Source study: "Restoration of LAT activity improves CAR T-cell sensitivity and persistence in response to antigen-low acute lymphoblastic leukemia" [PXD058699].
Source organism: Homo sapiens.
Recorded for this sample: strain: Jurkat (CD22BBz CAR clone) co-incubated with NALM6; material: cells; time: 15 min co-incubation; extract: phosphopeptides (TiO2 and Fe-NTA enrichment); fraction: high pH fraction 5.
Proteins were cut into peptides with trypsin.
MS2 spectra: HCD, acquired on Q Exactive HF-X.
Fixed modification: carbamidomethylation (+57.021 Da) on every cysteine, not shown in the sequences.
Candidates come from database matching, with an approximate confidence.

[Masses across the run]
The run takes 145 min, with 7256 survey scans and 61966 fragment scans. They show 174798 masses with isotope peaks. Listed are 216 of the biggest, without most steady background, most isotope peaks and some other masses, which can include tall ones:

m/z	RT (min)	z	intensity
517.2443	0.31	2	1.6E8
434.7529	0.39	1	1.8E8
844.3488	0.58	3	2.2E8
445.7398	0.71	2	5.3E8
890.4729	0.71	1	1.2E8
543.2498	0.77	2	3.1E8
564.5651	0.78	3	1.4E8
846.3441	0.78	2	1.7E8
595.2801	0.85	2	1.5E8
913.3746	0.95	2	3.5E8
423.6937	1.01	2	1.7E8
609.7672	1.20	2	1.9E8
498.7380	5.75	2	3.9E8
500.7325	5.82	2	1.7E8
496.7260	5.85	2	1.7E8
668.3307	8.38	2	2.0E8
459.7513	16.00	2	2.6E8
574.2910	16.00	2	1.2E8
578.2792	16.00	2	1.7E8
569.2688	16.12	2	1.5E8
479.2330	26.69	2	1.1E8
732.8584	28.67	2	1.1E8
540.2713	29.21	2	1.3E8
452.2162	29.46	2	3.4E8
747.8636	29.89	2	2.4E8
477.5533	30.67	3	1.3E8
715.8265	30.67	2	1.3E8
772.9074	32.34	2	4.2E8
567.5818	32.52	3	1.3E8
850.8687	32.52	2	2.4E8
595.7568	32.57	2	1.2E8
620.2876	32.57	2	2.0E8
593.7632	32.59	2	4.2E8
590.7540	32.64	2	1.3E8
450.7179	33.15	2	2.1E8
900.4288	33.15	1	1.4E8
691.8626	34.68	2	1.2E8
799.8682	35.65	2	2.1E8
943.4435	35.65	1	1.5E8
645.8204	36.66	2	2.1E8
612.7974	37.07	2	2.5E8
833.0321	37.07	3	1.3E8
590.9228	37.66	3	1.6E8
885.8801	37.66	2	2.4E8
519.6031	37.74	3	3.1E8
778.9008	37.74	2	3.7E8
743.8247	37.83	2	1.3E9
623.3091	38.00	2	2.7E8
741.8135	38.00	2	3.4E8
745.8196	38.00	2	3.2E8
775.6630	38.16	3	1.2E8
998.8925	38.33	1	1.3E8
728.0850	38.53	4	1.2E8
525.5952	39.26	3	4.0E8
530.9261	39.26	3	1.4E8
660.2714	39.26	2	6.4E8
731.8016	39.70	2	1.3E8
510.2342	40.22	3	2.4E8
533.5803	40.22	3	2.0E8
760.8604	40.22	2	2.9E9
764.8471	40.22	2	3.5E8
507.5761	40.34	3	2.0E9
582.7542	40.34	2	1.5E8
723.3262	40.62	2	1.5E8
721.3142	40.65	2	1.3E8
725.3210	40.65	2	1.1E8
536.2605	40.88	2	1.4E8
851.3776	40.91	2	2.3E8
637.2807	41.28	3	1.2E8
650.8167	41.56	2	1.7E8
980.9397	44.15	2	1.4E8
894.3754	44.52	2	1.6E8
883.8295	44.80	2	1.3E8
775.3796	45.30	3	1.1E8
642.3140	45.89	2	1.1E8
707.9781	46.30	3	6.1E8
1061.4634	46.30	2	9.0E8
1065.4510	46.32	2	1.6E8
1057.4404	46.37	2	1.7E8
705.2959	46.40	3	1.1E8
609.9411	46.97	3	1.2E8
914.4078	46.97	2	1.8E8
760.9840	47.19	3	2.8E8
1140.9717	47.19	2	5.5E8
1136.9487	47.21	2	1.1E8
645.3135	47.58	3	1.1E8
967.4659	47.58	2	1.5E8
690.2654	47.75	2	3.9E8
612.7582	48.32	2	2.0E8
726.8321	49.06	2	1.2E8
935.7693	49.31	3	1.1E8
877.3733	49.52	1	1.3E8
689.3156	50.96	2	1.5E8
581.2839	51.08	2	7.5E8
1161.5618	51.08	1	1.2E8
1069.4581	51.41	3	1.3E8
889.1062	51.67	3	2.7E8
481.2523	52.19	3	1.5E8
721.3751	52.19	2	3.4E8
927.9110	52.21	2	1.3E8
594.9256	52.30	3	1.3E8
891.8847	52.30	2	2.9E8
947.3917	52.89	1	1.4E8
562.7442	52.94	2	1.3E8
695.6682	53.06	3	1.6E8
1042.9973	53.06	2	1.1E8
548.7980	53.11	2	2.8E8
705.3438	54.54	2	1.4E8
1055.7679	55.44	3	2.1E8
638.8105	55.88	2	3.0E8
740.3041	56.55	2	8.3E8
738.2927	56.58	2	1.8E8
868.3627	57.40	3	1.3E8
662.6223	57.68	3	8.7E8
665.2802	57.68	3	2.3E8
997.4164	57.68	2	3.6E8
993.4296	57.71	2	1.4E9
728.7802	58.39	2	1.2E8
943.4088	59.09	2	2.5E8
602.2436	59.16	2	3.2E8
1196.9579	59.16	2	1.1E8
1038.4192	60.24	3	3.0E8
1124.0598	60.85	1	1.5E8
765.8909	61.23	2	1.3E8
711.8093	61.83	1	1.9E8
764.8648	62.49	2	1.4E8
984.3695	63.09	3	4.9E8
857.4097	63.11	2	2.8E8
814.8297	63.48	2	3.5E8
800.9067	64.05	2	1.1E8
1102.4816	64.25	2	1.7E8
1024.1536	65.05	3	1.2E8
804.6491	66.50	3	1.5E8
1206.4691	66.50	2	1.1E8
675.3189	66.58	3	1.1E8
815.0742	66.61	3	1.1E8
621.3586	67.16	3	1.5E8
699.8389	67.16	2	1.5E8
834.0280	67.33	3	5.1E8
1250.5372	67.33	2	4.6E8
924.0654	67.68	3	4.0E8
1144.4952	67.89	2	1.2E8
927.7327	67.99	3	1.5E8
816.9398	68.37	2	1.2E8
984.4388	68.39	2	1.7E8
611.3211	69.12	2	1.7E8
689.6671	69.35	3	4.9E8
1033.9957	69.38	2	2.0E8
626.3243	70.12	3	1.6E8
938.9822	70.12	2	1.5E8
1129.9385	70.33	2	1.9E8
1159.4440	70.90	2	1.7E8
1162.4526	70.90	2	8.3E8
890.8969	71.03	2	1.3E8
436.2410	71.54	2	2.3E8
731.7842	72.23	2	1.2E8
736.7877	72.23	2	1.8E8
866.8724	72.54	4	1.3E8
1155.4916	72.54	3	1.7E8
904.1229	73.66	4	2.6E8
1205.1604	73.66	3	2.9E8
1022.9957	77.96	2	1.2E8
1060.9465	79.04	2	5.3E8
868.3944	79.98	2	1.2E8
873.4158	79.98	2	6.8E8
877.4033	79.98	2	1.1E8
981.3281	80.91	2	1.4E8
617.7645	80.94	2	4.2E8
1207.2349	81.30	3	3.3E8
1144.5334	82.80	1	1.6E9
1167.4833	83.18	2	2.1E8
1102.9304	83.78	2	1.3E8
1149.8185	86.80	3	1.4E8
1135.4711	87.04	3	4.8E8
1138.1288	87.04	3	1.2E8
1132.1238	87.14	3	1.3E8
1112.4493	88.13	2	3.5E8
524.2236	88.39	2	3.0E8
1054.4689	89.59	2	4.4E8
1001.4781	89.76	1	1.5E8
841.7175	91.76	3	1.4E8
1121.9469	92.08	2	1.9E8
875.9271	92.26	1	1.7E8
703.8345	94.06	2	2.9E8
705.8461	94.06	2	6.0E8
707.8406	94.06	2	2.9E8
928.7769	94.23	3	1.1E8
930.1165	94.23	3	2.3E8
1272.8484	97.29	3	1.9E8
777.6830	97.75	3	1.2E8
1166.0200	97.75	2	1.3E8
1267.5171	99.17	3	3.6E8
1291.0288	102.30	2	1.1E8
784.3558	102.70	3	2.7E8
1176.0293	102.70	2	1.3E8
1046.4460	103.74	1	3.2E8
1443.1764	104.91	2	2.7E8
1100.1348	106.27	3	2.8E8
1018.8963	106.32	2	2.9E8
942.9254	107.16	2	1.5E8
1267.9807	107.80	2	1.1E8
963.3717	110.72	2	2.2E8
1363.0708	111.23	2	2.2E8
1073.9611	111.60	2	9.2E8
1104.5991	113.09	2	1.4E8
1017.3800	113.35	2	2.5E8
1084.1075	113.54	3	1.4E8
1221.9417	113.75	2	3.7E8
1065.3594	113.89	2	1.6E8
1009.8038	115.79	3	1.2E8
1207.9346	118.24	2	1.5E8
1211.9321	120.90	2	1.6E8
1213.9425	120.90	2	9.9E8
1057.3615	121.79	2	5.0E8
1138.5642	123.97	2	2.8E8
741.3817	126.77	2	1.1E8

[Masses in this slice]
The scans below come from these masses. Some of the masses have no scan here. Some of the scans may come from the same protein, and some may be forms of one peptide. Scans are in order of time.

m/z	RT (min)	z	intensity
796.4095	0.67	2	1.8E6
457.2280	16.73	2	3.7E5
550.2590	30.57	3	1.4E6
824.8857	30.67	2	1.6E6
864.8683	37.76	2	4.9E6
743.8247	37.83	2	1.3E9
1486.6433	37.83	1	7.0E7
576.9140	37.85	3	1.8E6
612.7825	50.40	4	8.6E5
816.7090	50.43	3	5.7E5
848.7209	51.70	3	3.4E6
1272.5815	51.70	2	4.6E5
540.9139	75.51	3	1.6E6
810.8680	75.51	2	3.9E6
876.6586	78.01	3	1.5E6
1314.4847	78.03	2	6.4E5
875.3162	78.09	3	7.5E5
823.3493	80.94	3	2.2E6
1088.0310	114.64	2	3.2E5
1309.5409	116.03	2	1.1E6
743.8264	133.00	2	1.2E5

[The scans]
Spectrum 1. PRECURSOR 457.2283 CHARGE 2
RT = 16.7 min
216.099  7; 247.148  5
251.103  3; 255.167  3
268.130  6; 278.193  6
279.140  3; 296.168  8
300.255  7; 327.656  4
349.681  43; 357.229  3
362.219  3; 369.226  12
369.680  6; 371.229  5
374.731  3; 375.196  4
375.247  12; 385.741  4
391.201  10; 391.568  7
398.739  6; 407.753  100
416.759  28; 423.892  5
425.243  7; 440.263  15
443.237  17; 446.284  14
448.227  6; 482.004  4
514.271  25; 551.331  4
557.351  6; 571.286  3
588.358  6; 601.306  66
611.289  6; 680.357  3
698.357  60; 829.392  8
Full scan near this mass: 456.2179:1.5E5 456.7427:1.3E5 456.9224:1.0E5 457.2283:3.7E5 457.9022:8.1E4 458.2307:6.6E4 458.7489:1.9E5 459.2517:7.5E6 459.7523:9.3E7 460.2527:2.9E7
Fragment ions: 216.10 b3+, 279.14 y2-NH3+, 296.17 y2+, 349.68 y6++, 391.20 y7-H2O++, 443.24 y3+, 448.23 precursor-H2O++, 514.27 y4+, 601.31 y5+, 680.36 y6-H2O+, 698.36 y6+
Candidates, best first: {"GGTPSAFDR[+6.0201]": "firm, 99%"}

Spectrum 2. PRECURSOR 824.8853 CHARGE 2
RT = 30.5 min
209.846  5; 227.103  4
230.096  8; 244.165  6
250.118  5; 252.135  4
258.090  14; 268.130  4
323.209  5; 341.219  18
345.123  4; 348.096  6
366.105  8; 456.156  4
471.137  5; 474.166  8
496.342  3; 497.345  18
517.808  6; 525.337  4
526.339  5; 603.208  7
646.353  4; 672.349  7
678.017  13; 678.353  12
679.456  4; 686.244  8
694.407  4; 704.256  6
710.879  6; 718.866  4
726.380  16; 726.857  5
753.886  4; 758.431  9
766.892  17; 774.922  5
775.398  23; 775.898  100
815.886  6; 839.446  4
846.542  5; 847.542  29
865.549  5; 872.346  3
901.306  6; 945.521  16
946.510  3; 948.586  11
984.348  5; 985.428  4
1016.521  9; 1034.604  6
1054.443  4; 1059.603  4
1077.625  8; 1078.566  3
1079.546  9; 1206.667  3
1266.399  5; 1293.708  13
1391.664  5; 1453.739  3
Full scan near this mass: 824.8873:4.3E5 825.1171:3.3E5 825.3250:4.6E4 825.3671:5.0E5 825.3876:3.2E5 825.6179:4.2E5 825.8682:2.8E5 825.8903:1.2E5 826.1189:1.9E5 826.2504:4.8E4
Fragment ions: 230.10 a2+, 258.09 b2+, 345.12 b3+, 456.16 b4-H2O+, 474.17 b4+, 497.35 y4+, 603.21 b5+, 679.46 y6-H3PO4+, 686.24 b6-H2O+, 704.26 b6+, 775.90 precursor-H3PO4++, 815.89 precursor-H2O++, 847.54 y8-H3PO4+, 872.35 b8+, 945.52 y8+, 948.59 y9-H3PO4+, 985.43 b9+, 1054.44 b10-H3PO4+, 1077.63 y10-H3PO4+, 1206.67 y11-H3PO4+, 1293.71 y12-H3PO4+, 1453.74 y13-H3PO4+
Candidates, best first: {"PCSEETPAIS[+79.9663]PSK[+4.0251]R[+6.0201]": "firm, 99%"}

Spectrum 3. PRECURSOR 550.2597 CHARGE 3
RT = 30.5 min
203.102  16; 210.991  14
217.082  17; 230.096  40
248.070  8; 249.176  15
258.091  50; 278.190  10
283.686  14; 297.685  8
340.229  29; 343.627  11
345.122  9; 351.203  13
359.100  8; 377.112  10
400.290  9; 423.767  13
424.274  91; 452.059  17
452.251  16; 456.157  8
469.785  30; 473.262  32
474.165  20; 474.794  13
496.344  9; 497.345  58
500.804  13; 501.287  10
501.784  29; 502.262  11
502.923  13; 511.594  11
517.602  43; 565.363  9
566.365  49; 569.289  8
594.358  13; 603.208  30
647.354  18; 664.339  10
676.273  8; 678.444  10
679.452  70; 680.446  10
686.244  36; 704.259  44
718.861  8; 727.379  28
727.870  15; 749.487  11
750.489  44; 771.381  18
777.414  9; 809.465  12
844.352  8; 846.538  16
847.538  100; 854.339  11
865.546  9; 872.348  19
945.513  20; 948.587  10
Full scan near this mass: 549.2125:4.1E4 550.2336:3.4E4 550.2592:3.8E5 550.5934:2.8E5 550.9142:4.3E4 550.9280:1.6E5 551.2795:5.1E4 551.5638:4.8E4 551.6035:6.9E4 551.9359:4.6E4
Same neutral mass as scan 2, in a different charge state and at about the same time. Recurring here: scan 2's b2+, b3+, b4+, b5+, b6+, b8+, y4+ and y8+.
Fragment ions: 217.08 int(SE), 230.10 a2+, 248.07 int(CS), 249.18 y4++, 258.09 b2+, 283.69 y5-H3PO4++, 340.23 y6-H3PO4++, 345.12 b3+, 359.10 int(CSE-H2O), 377.11 int(CSE), 400.29 y3+, 424.27 y8-H3PO4++, 456.16 b4-H2O+, 473.26 y8++, 474.17 b4+, 474.79 y9-H3PO4++, 497.35 y4+, 517.60 precursor-H3PO4+++, 566.37 y5-H3PO4+, 603.21 b5+, 647.35 y12-H3PO4++, 664.34 y5+, 679.45 y6-H3PO4+, 686.24 b6-H2O+, 704.26 b6+, 727.38 y13-H3PO4++, 750.49 y7-H3PO4+, 777.41 y6+, 844.35 a8+, 847.54 y8-H3PO4+, 854.34 b8-H2O+, 872.35 b8+, 945.51 y8+, 948.59 y9-H3PO4+
Candidates, best first: {"PCSEETPAIS[+79.9663]PSK[+4.0251]R[+6.0201]": "firm, 99%"}

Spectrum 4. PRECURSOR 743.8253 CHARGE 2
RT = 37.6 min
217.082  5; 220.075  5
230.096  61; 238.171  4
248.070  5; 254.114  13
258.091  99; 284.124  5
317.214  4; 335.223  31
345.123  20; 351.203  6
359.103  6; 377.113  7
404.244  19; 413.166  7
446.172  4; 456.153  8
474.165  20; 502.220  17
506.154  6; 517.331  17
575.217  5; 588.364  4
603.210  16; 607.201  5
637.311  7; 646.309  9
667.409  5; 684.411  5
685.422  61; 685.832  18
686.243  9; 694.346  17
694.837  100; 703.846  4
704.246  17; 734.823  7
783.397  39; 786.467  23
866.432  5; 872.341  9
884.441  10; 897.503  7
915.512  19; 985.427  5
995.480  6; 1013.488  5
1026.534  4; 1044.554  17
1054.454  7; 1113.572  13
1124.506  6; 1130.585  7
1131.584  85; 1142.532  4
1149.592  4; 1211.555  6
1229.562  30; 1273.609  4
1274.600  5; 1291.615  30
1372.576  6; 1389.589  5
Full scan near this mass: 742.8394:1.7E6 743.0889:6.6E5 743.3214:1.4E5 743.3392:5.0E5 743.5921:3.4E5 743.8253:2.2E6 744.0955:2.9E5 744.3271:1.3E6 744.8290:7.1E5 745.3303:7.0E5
Relative to scan 2, the neutral mass is about 162.12 Da lighter. Shared peaks include that scan's b2+, b3+, b4+, b5+, b6+, b8+ and b9+. Moved by the same mass: that scan's y4+ to 335.22 (y3+ here), y8+ to 783.40 (y7+ here).
Fragment ions: 217.08 int(SE), 220.08 int(CS-CO), 230.10 a2+, 238.17 y2+, 248.07 int(CS), 258.09 b2+, 317.21 y3-H2O+, 335.22 y3+, 345.12 b3+, 359.10 int(CSE-H2O), 377.11 int(CSE), 404.24 y4-H3PO4+, 446.17 a4+, 456.15 b4-H2O+, 474.17 b4+, 502.22 y4+, 506.15 int(CSEE), 517.33 y5-H3PO4+, 575.22 a5+, 588.36 y6-H3PO4+, 603.21 b5+, 646.31 y12-H3PO4++, 685.42 y7-H3PO4+, 686.24 b6-H2O+, 694.84 precursor-H3PO4++, 704.25 b6+, 734.82 precursor-H2O++, 783.40 y7+, 786.47 y8-H3PO4+, 866.43 y8-H2O+, 872.34 b8+, 884.44 y8+, 915.51 y9-H3PO4+, 985.43 b9+, 995.48 y9-H2O+, 1013.49 y9+, 1044.55 y10-H3PO4+, 1054.45 b10-H3PO4+, 1124.51 y10-H2O+, 1131.58 y11-H3PO4+, 1142.53 y10+, 1211.56 y11-H2O+, 1229.56 y11+, 1291.62 y12-H3PO4+, 1372.58 y12-NH3+, 1389.59 y12+
Candidates, best first: {"PCSEETPAIS[+79.9663]PSK[+4.0251]": "firm, 98%"}

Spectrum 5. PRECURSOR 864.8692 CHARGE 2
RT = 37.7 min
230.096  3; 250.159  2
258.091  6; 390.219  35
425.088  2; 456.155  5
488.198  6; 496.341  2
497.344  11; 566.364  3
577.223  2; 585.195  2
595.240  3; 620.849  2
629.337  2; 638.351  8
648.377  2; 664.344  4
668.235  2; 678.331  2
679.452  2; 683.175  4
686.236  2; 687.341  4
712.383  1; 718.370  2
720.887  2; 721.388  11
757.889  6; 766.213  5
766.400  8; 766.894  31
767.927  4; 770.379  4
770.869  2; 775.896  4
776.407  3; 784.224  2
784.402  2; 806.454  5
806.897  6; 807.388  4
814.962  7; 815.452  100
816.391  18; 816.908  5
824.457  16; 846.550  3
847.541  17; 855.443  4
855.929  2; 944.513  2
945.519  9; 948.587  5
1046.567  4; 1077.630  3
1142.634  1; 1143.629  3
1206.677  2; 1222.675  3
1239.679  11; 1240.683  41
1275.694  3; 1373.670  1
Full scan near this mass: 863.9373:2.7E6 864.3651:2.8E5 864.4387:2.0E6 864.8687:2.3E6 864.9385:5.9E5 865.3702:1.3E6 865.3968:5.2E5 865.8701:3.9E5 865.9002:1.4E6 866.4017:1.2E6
Against scan 3, this peptide measures about 79.97 Da heavier. Recurring here: scan 3's b2+, y4+, y5+ and y8+. Shifted by that mass: scan 3's b3+ to 425.09, b5+ to 683.18, b6+ to 784.22.
Fragment ions: 230.10 a2+, 258.09 b2+, 425.09 b3+, 456.16 b4-H3PO4+, 497.34 y4+, 566.36 y5-H3PO4+, 585.20 b5-H3PO4+, 664.34 y5+, 679.45 y6-H3PO4+, 683.18 b5+, 687.34 y12-H3PO4++, 766.21 b6-H2O+, 784.22 b6+, 847.54 y8-H3PO4+, 945.52 y8+, 948.59 y9-H3PO4+, 1046.57 y9+, 1077.63 y10-H3PO4+, 1206.68 y11-H3PO4+, 1373.67 y12-H3PO4+
Candidates, best first: {"PCS[+79.9663]EETPAIS[+79.9663]PSK[+4.0251]R[+6.0201]": "firm, 98%"}

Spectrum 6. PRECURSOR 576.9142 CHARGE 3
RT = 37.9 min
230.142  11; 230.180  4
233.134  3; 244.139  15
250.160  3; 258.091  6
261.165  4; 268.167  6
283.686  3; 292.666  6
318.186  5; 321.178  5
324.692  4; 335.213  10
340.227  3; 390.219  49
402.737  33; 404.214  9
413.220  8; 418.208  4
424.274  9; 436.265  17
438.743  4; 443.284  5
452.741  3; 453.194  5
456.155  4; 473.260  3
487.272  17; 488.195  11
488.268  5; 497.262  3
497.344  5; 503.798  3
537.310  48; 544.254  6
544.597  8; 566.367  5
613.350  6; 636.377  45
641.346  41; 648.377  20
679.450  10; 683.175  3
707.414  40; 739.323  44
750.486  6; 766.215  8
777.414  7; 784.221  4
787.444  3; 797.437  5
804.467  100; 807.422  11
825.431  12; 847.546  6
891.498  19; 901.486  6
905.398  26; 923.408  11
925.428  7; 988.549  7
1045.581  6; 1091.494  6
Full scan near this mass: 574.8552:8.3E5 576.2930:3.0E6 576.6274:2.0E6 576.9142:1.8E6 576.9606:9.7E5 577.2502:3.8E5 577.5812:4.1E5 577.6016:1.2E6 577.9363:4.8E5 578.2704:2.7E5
Same neutral mass as scan 5, at another charge and at about the same time. Shared peaks include that scan's b2+, b5+, b6+ and y4+.
Fragment ions: 258.09 b2+, 283.69 y5-H3PO4++, 340.23 y6-H3PO4++, 424.27 y8-H3PO4++, 456.16 b4-H3PO4+, 473.26 y8++, 497.34 y4+, 544.25 precursor-H3PO4+++, 566.37 y5-H3PO4+, 679.45 y6-H3PO4+, 683.18 b5+, 750.49 y7-H3PO4+, 766.22 b6-H2O+, 784.22 b6+, 847.55 y8-H3PO4+
Candidates, best first: {"PCS[+79.9663]EETPAIS[+79.9663]PSK[+4.0251]R[+6.0201]": "fair, 80%", "PCSEET[+79.9663]PAIS[+79.9663]PSK[+4.0251]R[+6.0201]": "speculative, 10%"}
The doubt is over which residue is modified.

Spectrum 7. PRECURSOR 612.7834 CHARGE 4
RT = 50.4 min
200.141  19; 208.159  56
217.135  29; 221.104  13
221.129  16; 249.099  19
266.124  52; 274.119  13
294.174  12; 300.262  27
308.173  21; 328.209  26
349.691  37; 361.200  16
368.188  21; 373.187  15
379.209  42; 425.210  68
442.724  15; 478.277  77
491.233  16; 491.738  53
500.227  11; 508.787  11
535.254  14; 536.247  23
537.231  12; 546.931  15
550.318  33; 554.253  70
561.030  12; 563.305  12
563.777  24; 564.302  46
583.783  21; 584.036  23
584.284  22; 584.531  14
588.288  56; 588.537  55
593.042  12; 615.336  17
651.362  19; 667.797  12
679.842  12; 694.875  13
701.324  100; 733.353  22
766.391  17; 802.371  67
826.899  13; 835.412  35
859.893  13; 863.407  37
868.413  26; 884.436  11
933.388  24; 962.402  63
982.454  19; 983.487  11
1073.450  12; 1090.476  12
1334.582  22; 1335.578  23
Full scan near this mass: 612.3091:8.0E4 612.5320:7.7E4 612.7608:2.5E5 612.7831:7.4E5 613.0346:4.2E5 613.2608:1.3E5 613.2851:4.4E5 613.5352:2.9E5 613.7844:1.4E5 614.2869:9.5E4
Fragment ions: 208.16 y2+, 249.10 b2-NH3+, 266.12 b2+, 308.17 b5++, 349.69 b6-H3PO4++, 361.20 b3-H2O+, 368.19 y3+, 373.19 int(PFQ), 379.21 b3+, 425.21 y4+, 442.72 b8-H3PO4++, 478.28 b4+, 508.79 b9-H3PO4++, 536.25 y5-H2O+, 537.23 y5-NH3+, 554.25 y5+, 588.29 precursor-H3PO4++++, 588.54 precursor-H3PO4++++ M+1, 615.34 b5+, 667.80 y11++, 694.88 b12-H3PO4++, 701.32 y6+, 802.37 y7+, 868.41 y15-H3PO4++, 884.44 b8-H3PO4+, 962.40 y8+, 1334.58 y11+, 1335.58 y11+ M+1
Candidates, best first: {"HQLVHT[+79.9663]GEK[+4.0251]PFQCTFEGCGK[+4.0251]": "firm, 99%"}

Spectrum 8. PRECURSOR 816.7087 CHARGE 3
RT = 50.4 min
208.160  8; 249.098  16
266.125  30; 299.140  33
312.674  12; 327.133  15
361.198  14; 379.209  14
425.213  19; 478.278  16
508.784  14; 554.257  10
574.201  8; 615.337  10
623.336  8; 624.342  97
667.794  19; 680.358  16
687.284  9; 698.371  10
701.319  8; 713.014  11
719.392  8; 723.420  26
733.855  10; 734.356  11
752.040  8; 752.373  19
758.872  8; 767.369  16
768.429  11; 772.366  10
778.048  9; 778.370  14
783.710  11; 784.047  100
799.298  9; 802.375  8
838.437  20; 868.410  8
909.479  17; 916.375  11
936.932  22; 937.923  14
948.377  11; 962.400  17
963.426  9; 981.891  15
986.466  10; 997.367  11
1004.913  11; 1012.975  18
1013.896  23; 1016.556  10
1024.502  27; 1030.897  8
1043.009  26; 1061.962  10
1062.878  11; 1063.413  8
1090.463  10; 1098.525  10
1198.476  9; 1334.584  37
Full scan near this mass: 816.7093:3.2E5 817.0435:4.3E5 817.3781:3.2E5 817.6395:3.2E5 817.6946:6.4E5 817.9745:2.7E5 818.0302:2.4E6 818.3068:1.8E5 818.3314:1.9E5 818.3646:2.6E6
The same neutral mass as scan 7, at another charge and at about the same time. The peaks in common include scan 7's y2+, y4+, y5+, y6+, y7+, y8+, y11+ and y11++.
Fragment ions: 208.16 y2+, 249.10 b2-NH3+, 266.13 b2+, 361.20 b3-H2O+, 379.21 b3+, 425.21 y4+, 478.28 b4+, 508.78 b9-H3PO4++, 554.26 y5+, 615.34 b5+, 667.79 y11++, 698.37 b6-H3PO4+, 701.32 y6+, 733.86 y12++, 734.36 y12++ M+1, 784.05 precursor-H3PO4+++, 802.38 y7+, 868.41 y15-H3PO4++, 936.93 y16-H3PO4++, 962.40 y8+, 986.47 y17-H3PO4++, 1016.56 b9-H3PO4+, 1043.01 y18-H3PO4++, 1090.46 y9+, 1334.58 y11+
Candidates, best first: {"HQLVHT[+79.9663]GEK[+4.0251]PFQCTFEGCGK[+4.0251]": "firm, 99%"}

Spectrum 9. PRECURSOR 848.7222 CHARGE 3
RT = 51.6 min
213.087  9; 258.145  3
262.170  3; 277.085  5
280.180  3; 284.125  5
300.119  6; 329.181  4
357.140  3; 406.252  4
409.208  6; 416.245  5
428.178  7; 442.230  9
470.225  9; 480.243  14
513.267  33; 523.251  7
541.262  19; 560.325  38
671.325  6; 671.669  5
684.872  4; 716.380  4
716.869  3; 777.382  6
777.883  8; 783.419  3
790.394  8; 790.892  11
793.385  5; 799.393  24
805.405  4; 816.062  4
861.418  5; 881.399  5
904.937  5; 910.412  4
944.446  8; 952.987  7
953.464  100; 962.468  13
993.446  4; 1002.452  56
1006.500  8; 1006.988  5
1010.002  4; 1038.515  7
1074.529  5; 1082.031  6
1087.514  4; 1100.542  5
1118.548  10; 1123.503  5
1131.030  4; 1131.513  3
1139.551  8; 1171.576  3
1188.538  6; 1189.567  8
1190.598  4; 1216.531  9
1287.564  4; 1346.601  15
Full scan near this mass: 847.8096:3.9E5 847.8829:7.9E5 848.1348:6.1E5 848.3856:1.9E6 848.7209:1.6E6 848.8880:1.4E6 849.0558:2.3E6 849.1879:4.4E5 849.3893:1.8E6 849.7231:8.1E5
Fragment ions: 213.09 int(PD), 258.15 int(SGL), 284.13 b3+, 300.12 int(PDS), 357.14 int(PDSG), 406.25 y4+, 428.18 b5+, 470.23 int(PDSGL), 513.27 a6+, 523.25 b6-H2O+, 541.26 b6+, 560.33 y6+, 783.42 y9-H3PO4+, 816.06 precursor-H3PO4+++, 861.42 y19-H3PO4++, 881.40 y9+, 904.94 y20-H3PO4++, 910.41 y19++, 953.46 y21-H3PO4++, 993.45 y21-H2O++, 1002.45 y21++, 1010.00 y22-H3PO4++, 1038.52 y23-H3PO4++, 1082.03 y24-H3PO4++, 1087.51 y23++, 1131.03 y24++, 1139.55 y25-H3PO4++, 1188.54 y25++
Candidates, best first: {"APDSGLPSGGGGR[+6.0201]PGCAYPGS[+79.9663]PGPGAR[+6.0201]": "good, 90%"}

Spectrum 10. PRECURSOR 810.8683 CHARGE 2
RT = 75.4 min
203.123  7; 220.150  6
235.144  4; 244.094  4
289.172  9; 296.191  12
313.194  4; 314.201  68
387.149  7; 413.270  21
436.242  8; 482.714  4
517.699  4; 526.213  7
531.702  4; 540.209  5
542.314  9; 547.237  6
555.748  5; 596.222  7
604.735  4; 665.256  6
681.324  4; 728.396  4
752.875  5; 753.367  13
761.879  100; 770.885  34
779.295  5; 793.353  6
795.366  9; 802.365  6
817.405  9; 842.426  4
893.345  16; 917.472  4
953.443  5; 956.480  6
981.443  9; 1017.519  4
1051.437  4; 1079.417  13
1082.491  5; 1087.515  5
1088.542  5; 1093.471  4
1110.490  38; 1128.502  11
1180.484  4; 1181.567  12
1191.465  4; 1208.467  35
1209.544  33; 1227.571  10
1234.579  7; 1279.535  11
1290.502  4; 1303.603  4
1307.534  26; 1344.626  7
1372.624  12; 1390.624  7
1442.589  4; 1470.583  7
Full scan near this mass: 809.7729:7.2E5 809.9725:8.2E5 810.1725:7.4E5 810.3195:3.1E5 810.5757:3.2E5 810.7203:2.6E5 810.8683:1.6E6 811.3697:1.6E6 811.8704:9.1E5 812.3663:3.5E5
Fragment ions: 203.12 b2-NH3+, 220.15 b2+, 289.17 b3-H3PO4+, 296.19 y2-H2O+, 314.20 y2+, 387.15 b3+, 413.27 y3+, 436.24 b4-H3PO4+, 531.70 b8-NH3++, 540.21 b8++, 542.31 y4+, 555.75 b9-H3PO4++, 596.22 b9-NH3++, 604.74 b9++, 665.26 b5+, 681.32 b6-H3PO4+, 728.40 y5+, 761.88 precursor-H3PO4++, 779.30 b6+, 795.37 b7-H3PO4+, 802.37 precursor-NH3++, 842.43 y6+, 893.35 b7+, 956.48 y7+, 981.44 b8-H3PO4+, 1079.42 b8+, 1087.52 y8+, 1110.49 b9-H3PO4+, 1208.47 b9+, 1209.54 b10-H3PO4+, 1234.58 y9+, 1279.54 a10+, 1290.50 b10-NH3+, 1303.60 y10-H3PO4+, 1307.53 b10+, 1372.62 b11-H3PO4+, 1470.58 b11+
Candidates, best first: {"GR[+6.0201]S[+79.9663]FMNNWEVYK[+4.0251]": "firm, 99%"}

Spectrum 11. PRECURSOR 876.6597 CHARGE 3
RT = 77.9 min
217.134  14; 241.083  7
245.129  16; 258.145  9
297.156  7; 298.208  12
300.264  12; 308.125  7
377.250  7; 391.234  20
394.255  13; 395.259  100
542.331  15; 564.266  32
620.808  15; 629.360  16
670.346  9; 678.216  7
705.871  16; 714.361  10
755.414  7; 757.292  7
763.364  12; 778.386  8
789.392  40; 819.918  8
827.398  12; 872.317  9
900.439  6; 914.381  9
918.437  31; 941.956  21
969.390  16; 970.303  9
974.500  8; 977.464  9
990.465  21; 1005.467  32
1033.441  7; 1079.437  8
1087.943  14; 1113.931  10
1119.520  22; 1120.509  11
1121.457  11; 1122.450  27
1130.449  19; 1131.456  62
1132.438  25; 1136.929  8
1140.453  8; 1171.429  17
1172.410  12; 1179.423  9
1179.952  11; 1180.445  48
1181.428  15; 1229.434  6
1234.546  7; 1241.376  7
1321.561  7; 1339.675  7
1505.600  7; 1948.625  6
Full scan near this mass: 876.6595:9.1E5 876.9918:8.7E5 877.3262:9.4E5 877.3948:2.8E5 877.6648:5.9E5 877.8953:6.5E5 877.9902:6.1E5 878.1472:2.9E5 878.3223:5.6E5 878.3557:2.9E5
Fragment ions: 258.15 b3+, 297.16 b4-H2O+, 298.21 y2+, 308.13 int(SGY), 377.25 y3-H2O+, 395.26 y3+, 542.33 y4+, 629.36 y5+, 789.39 y6+, 918.44 y7+, 1005.47 y8+, 1119.52 y9+, 1136.93 y19-H3PO4++, 1180.45 y20-H3PO4++, 1229.43 y20++, 1234.55 y10+, 1321.56 y11+, 1505.60 y13-H3PO4+
Candidates, best first: {"AVSGYQS[+79.9663]HDDS[+79.9663]SDNSECSFPFK[+4.0251]": "tentative, 55%", "AVSGY[+79.9663]QS[+79.9663]HDDSSDNSECSFPFK[+4.0251]": "speculative, 15%", "AVSGY[+79.9663]QSHDDS[+79.9663]SDNSECSFPFK[+4.0251]": "speculative, 10%", "AVSGYQS[+79.9663]HDDSS[+79.9663]DNSECSFPFK[+4.0251]": "speculative, 10%"}
The doubt is over which residue is modified.

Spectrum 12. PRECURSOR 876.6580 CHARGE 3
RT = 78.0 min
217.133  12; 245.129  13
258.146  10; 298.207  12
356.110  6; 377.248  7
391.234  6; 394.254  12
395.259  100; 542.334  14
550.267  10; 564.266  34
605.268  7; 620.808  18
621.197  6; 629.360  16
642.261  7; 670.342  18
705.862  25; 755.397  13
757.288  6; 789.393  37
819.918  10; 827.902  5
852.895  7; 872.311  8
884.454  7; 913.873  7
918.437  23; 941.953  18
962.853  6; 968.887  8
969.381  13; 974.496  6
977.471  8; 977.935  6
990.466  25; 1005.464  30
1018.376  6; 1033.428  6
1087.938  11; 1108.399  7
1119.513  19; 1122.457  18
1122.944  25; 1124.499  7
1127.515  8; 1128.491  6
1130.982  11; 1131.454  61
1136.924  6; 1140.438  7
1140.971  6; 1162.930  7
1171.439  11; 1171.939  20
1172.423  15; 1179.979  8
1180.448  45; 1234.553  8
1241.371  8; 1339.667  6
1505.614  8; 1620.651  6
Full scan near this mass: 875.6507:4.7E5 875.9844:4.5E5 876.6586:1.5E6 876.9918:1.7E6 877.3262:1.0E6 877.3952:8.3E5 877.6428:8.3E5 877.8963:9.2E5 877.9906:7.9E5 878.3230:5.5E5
Fragment ions: 258.15 b3+, 298.21 y2+, 377.25 y3-H2O+, 395.26 y3+, 542.33 y4+, 629.36 y5+, 789.39 y6+, 918.44 y7+, 962.85 y16-H3PO4++, 1005.46 y8+, 1108.40 y18-H3PO4++, 1119.51 y9+, 1136.92 y19-H3PO4++, 1180.45 y20-H3PO4++, 1234.55 y10+, 1505.61 y13-H3PO4+, 1620.65 y14-H3PO4+
Candidates, best first: {"AVSGYQS[+79.9663]HDDS[+79.9663]SDNSECSFPFK[+4.0251]": "tentative, 55%", "AVSGYQS[+79.9663]HDDSS[+79.9663]DNSECSFPFK[+4.0251]": "speculative, 35%"}
The doubt is over which residue is modified.

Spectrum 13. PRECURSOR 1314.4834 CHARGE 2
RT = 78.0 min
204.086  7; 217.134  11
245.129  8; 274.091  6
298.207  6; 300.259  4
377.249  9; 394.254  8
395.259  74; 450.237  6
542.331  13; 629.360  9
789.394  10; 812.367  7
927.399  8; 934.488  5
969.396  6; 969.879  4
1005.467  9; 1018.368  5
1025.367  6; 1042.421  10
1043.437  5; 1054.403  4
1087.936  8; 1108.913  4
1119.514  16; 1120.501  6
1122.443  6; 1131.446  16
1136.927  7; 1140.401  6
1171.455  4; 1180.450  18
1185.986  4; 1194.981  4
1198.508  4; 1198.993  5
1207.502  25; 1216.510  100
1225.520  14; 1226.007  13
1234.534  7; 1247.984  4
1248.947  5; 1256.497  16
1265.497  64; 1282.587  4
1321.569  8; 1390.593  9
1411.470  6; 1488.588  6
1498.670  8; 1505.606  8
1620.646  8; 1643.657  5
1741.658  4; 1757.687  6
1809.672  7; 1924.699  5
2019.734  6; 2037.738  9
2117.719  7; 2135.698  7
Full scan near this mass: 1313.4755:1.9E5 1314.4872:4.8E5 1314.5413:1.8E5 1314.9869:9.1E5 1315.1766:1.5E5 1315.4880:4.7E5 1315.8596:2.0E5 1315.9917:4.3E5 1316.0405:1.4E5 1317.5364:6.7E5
Fragment ions: 217.13 int(FP-CO), 245.13 int(FP), 298.21 y2+, 377.25 y3-H2O+, 395.26 y3+, 542.33 y4+, 629.36 y5+, 789.39 y6+, 812.37 b8-H3PO4+, 927.40 b9-H3PO4+, 1005.47 y8+, 1025.37 b9+, 1042.42 b10-H3PO4+, 1119.51 y9+, 1136.93 y19-H3PO4++, 1140.40 b10+, 1180.45 y20-H3PO4++, 1216.51 y10-H2O+, 1234.53 y10+, 1265.50 precursor-H3PO4++, 1321.57 y11+, 1390.59 y12-H3PO4+, 1411.47 b13-H3PO4+, 1505.61 y13-H3PO4+, 1620.65 y14-H3PO4+, 1757.69 y15-H3PO4+, 1924.70 y16-H3PO4+
Candidates, best first: {"AVSGYQS[+79.9663]HDDS[+79.9663]SDNSECSFPFK[+4.0251]": "good, 85%", "AVS[+79.9663]GYQSHDDS[+79.9663]SDNSECSFPFK[+4.0251]": "speculative, 5%", "AVSGYQS[+79.9663]HDDSS[+79.9663]DNSECSFPFK[+4.0251]": "speculative, 5%"}
The doubt is over which residue is modified.

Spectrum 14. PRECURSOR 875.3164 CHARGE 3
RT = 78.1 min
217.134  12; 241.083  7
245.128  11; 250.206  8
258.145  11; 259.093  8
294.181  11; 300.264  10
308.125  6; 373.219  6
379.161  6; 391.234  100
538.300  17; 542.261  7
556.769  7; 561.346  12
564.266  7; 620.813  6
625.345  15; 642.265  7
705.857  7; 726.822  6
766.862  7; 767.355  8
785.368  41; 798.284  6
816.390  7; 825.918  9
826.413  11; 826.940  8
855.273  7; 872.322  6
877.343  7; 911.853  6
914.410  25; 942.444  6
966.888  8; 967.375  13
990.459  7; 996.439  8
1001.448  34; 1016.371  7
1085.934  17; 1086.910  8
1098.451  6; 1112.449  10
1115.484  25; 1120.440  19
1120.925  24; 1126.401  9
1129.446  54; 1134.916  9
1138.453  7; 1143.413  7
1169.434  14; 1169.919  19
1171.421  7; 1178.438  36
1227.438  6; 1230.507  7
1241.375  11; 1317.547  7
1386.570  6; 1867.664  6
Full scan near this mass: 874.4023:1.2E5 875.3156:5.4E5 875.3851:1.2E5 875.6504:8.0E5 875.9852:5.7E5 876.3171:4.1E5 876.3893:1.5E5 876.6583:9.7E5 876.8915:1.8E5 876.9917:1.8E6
Against scan 13, the neutral mass is about 4.02 Da lighter. Moved by the same mass: that scan's y2+ to 294.18, y3+ to 391.23, y4+ to 538.30, y5+ to 625.35, y6+ to 785.37.
Fragment ions: 217.13 int(FP-CO), 245.13 int(FP), 258.15 b3+, 294.18 y2+, 308.13 int(SGY), 391.23 y3+, 538.30 y4+, 625.35 y5+, 767.36 y6-H2O+, 785.37 y6+, 877.34 y15-H3PO4++, 914.41 y7+, 1001.45 y8+, 1098.45 y9-NH3+, 1115.48 y9+, 1134.92 y19-H3PO4++, 1178.44 y20-H3PO4++, 1227.44 y20++, 1230.51 y10+, 1317.55 y11+, 1386.57 y12-H3PO4+
Candidates, best first: {"AVSGYQS[+79.9663]HDDS[+79.9663]SDNSECSFPFK": "tentative, 60%", "AVSGY[+79.9663]QSHDDS[+79.9663]SDNSECSFPFK": "speculative, 20%", "AVSGYQS[+79.9663]HDDSS[+79.9663]DNSECSFPFK": "speculative, 5%"}
The doubt is over which residue is modified.

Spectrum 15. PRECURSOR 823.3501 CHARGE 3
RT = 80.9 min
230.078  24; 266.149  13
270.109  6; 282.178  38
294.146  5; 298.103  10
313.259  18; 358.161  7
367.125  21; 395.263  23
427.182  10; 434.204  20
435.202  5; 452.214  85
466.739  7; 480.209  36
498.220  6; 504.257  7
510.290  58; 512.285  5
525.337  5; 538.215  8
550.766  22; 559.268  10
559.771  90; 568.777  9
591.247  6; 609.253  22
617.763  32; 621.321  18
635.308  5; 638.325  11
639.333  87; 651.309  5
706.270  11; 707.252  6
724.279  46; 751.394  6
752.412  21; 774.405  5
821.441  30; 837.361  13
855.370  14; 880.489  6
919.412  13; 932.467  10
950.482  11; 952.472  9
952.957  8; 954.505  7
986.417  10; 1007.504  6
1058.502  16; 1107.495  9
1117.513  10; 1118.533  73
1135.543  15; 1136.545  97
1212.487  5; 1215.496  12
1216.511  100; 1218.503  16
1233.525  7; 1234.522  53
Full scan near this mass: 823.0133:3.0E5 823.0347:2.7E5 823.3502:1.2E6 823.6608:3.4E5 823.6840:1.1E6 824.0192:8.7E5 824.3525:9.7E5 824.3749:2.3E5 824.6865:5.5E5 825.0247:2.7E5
Fragment ions: none
Candidates, best first: unidentified

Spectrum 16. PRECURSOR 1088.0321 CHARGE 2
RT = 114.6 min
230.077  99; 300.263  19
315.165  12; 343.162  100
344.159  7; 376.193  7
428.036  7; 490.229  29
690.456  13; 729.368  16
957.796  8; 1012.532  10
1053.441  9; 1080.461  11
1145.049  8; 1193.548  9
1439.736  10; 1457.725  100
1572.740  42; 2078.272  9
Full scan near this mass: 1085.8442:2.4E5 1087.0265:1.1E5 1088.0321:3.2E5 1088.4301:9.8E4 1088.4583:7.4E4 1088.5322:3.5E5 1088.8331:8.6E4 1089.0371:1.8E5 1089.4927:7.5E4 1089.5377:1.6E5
Fragment ions: 230.08 b2+, 315.17 a3+, 343.16 b3+, 490.23 b4+, 729.37 y12++, 1012.53 y8+, 1439.74 y12-H2O+, 1457.73 y12+, 1572.74 y13+
Candidates, best first: {"DNIFIDPGYQTFEQELNK[+4.0251]": "good, 90%"}

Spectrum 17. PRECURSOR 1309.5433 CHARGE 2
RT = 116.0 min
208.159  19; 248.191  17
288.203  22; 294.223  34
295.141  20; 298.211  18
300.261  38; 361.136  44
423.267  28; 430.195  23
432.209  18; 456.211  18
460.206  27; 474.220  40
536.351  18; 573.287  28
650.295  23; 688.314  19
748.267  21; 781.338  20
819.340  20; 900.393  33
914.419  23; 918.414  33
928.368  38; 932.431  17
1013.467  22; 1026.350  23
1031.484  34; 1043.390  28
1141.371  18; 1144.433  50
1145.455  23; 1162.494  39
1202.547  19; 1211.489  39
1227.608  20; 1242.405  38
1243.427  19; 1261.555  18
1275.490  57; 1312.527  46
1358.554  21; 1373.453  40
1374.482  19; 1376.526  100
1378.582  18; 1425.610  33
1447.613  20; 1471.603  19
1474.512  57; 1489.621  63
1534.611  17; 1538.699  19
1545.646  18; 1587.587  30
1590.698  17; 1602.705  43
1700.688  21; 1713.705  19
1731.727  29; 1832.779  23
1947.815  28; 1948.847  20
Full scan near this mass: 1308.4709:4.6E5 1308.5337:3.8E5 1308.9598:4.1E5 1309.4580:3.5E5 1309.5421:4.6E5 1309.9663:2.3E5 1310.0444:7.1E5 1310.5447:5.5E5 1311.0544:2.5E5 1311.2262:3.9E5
Fragment ions: 208.16 y2+, 361.14 int(SSDA), 432.21 a5+, 460.21 b5+, 573.29 b6+, 650.30 y6-H3PO4+, 688.31 b7+, 748.27 y6+, 781.34 y7-H3PO4+, 900.39 b9-H2O+, 918.41 b9+, 928.37 y8-H3PO4+, 1013.47 b10-H2O+, 1026.35 y8+, 1031.48 b10+, 1043.39 y9-H3PO4+, 1141.37 y9+, 1144.43 y10-H3PO4+, 1227.61 b12-H2O+, 1242.41 y10+, 1275.49 y11-H3PO4+, 1373.45 y11+, 1376.53 y12-H3PO4+, 1474.51 y12+, 1489.62 y13-H3PO4+, 1587.59 y13+, 1602.71 y14-H3PO4+, 1700.69 y14+, 1731.73 y15-H3PO4+, 1832.78 y16-H3PO4+, 1947.82 y17-H3PO4+
Candidates, best first: {"VSSDALDTELLTMTDM[+15.9949]MS[+79.9663]EDEGK[+4.0251]": "tentative, 60%", "VSSDALDTELLTMTDMM[+15.9949]S[+79.9663]EDEGK[+4.0251]": "tentative, 40%"}
The doubt is over which residue is modified.

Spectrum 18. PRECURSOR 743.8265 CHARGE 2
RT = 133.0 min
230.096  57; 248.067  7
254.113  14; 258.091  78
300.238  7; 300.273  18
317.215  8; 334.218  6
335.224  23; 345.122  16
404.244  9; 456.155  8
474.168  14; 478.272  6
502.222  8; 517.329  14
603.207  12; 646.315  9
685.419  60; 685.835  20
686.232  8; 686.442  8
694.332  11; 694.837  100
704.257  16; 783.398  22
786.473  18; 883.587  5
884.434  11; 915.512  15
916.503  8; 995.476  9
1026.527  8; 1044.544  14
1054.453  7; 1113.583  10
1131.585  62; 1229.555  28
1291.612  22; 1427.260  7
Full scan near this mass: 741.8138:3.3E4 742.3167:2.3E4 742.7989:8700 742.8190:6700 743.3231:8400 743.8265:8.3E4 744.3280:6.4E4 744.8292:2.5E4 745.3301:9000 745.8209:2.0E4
The same precursor as scan 4, but 95 min later. Recurring here: scan 4's b4+, b5+, b6+, y3+, y4+, y7+, y8+ and y11+.
Fragment ions: 230.10 a2+, 258.09 b2+, 317.22 y3-H2O+, 335.22 y3+, 345.12 b3+, 404.24 y4-H3PO4+, 456.16 b4-H2O+, 474.17 b4+, 502.22 y4+, 517.33 y5-H3PO4+, 603.21 b5+, 646.32 y12-H3PO4++, 685.42 y7-H3PO4+, 694.84 precursor-H3PO4++, 704.26 b6+, 783.40 y7+, 786.47 y8-H3PO4+, 884.43 y8+, 915.51 y9-H3PO4+, 995.48 y9-H2O+, 1044.54 y10-H3PO4+, 1054.45 b10-H3PO4+, 1131.59 y11-H3PO4+, 1229.56 y11+, 1291.61 y12-H3PO4+
Candidates, best first: {"PCSEETPAIS[+79.9663]PSK[+4.0251]": "good, 95%"}

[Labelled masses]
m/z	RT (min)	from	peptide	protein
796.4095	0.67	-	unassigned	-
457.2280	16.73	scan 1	GGTPSAFDR[+6.0201]	PFKM (or a close relative)
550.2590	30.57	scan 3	PCSEETPAIS[+79.9663]PSK[+4.0251]R[+6.0201]	DUT
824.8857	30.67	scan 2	PCSEETPAIS[+79.9663]PSK[+4.0251]R[+6.0201]	DUT
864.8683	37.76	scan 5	PCS[+79.9663]EETPAIS[+79.9663]PSK[+4.0251]R[+6.0201]	DUT
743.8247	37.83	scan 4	PCSEETPAIS[+79.9663]PSK[+4.0251]	DUT
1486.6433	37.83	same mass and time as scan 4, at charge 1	PCSEETPAIS[+79.9663]PSK[+4.0251]	DUT
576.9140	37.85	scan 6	PCS[+79.9663]EETPAIS[+79.9663]PSK[+4.0251]R[+6.0201] (site uncertain)	DUT
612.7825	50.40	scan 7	HQLVHT[+79.9663]GEK[+4.0251]PFQCTFEGCGK[+4.0251]	YY1 (or a close relative)
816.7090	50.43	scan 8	HQLVHT[+79.9663]GEK[+4.0251]PFQCTFEGCGK[+4.0251]	YY1 (or a close relative)
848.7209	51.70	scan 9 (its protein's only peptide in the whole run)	APDSGLPSGGGGR[+6.0201]PGCAYPGS[+79.9663]PGPGAR[+6.0201]	FBXO46 (rests on one peptide)
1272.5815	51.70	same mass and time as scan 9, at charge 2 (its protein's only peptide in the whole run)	APDSGLPSGGGGR[+6.0201]PGCAYPGS[+79.9663]PGPGAR[+6.0201]	FBXO46 (rests on one peptide)
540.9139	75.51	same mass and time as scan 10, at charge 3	GR[+6.0201]S[+79.9663]FMNNWEVYK[+4.0251]	PFKM
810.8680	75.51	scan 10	GR[+6.0201]S[+79.9663]FMNNWEVYK[+4.0251]	PFKM
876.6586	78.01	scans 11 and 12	AVSGYQS[+79.9663]HDDS[+79.9663]SDNSECSFPFK[+4.0251] (site uncertain)	ZMYM2
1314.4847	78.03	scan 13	AVSGYQS[+79.9663]HDDS[+79.9663]SDNSECSFPFK[+4.0251] (site uncertain)	ZMYM2
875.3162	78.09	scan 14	AVSGYQS[+79.9663]HDDS[+79.9663]SDNSECSFPFK (site uncertain)	ZMYM2
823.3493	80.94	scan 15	unassigned	-
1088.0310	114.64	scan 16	DNIFIDPGYQTFEQELNK[+4.0251]	ZMYM2
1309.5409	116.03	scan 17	VSSDALDTELLTMTDM[+15.9949]MS[+79.9663]EDEGK[+4.0251] (site uncertain)	ZMYM2
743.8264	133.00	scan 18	PCSEETPAIS[+79.9663]PSK[+4.0251]	DUT

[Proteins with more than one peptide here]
- Scans 1 and 10: 2 peptides of ATP-dependent 6-phosphofructokinase, muscle type (PFKM, P08237). These scans cover residues 302-310 and 375-386 of its 780 residues. 1 of the peptides could also come from a close relative.
- Scans 2, 3, 4, 5, 6 and 18: 2 peptides of Isoform 2 of Deoxyuridine 5'-triphosphate nucleotidohydrolase, mitochondrial (DUT, P33316-2). These scans cover residues 2-15 of its 164 residues.
- Scans 11, 12, 13, 14, 16 and 17: 3 peptides of Zinc finger MYM-type protein 2 (ZMYM2, Q9UBW7). These scans cover residues 941-963, 1050-1071 and 1160-1177 of its 1377 residues.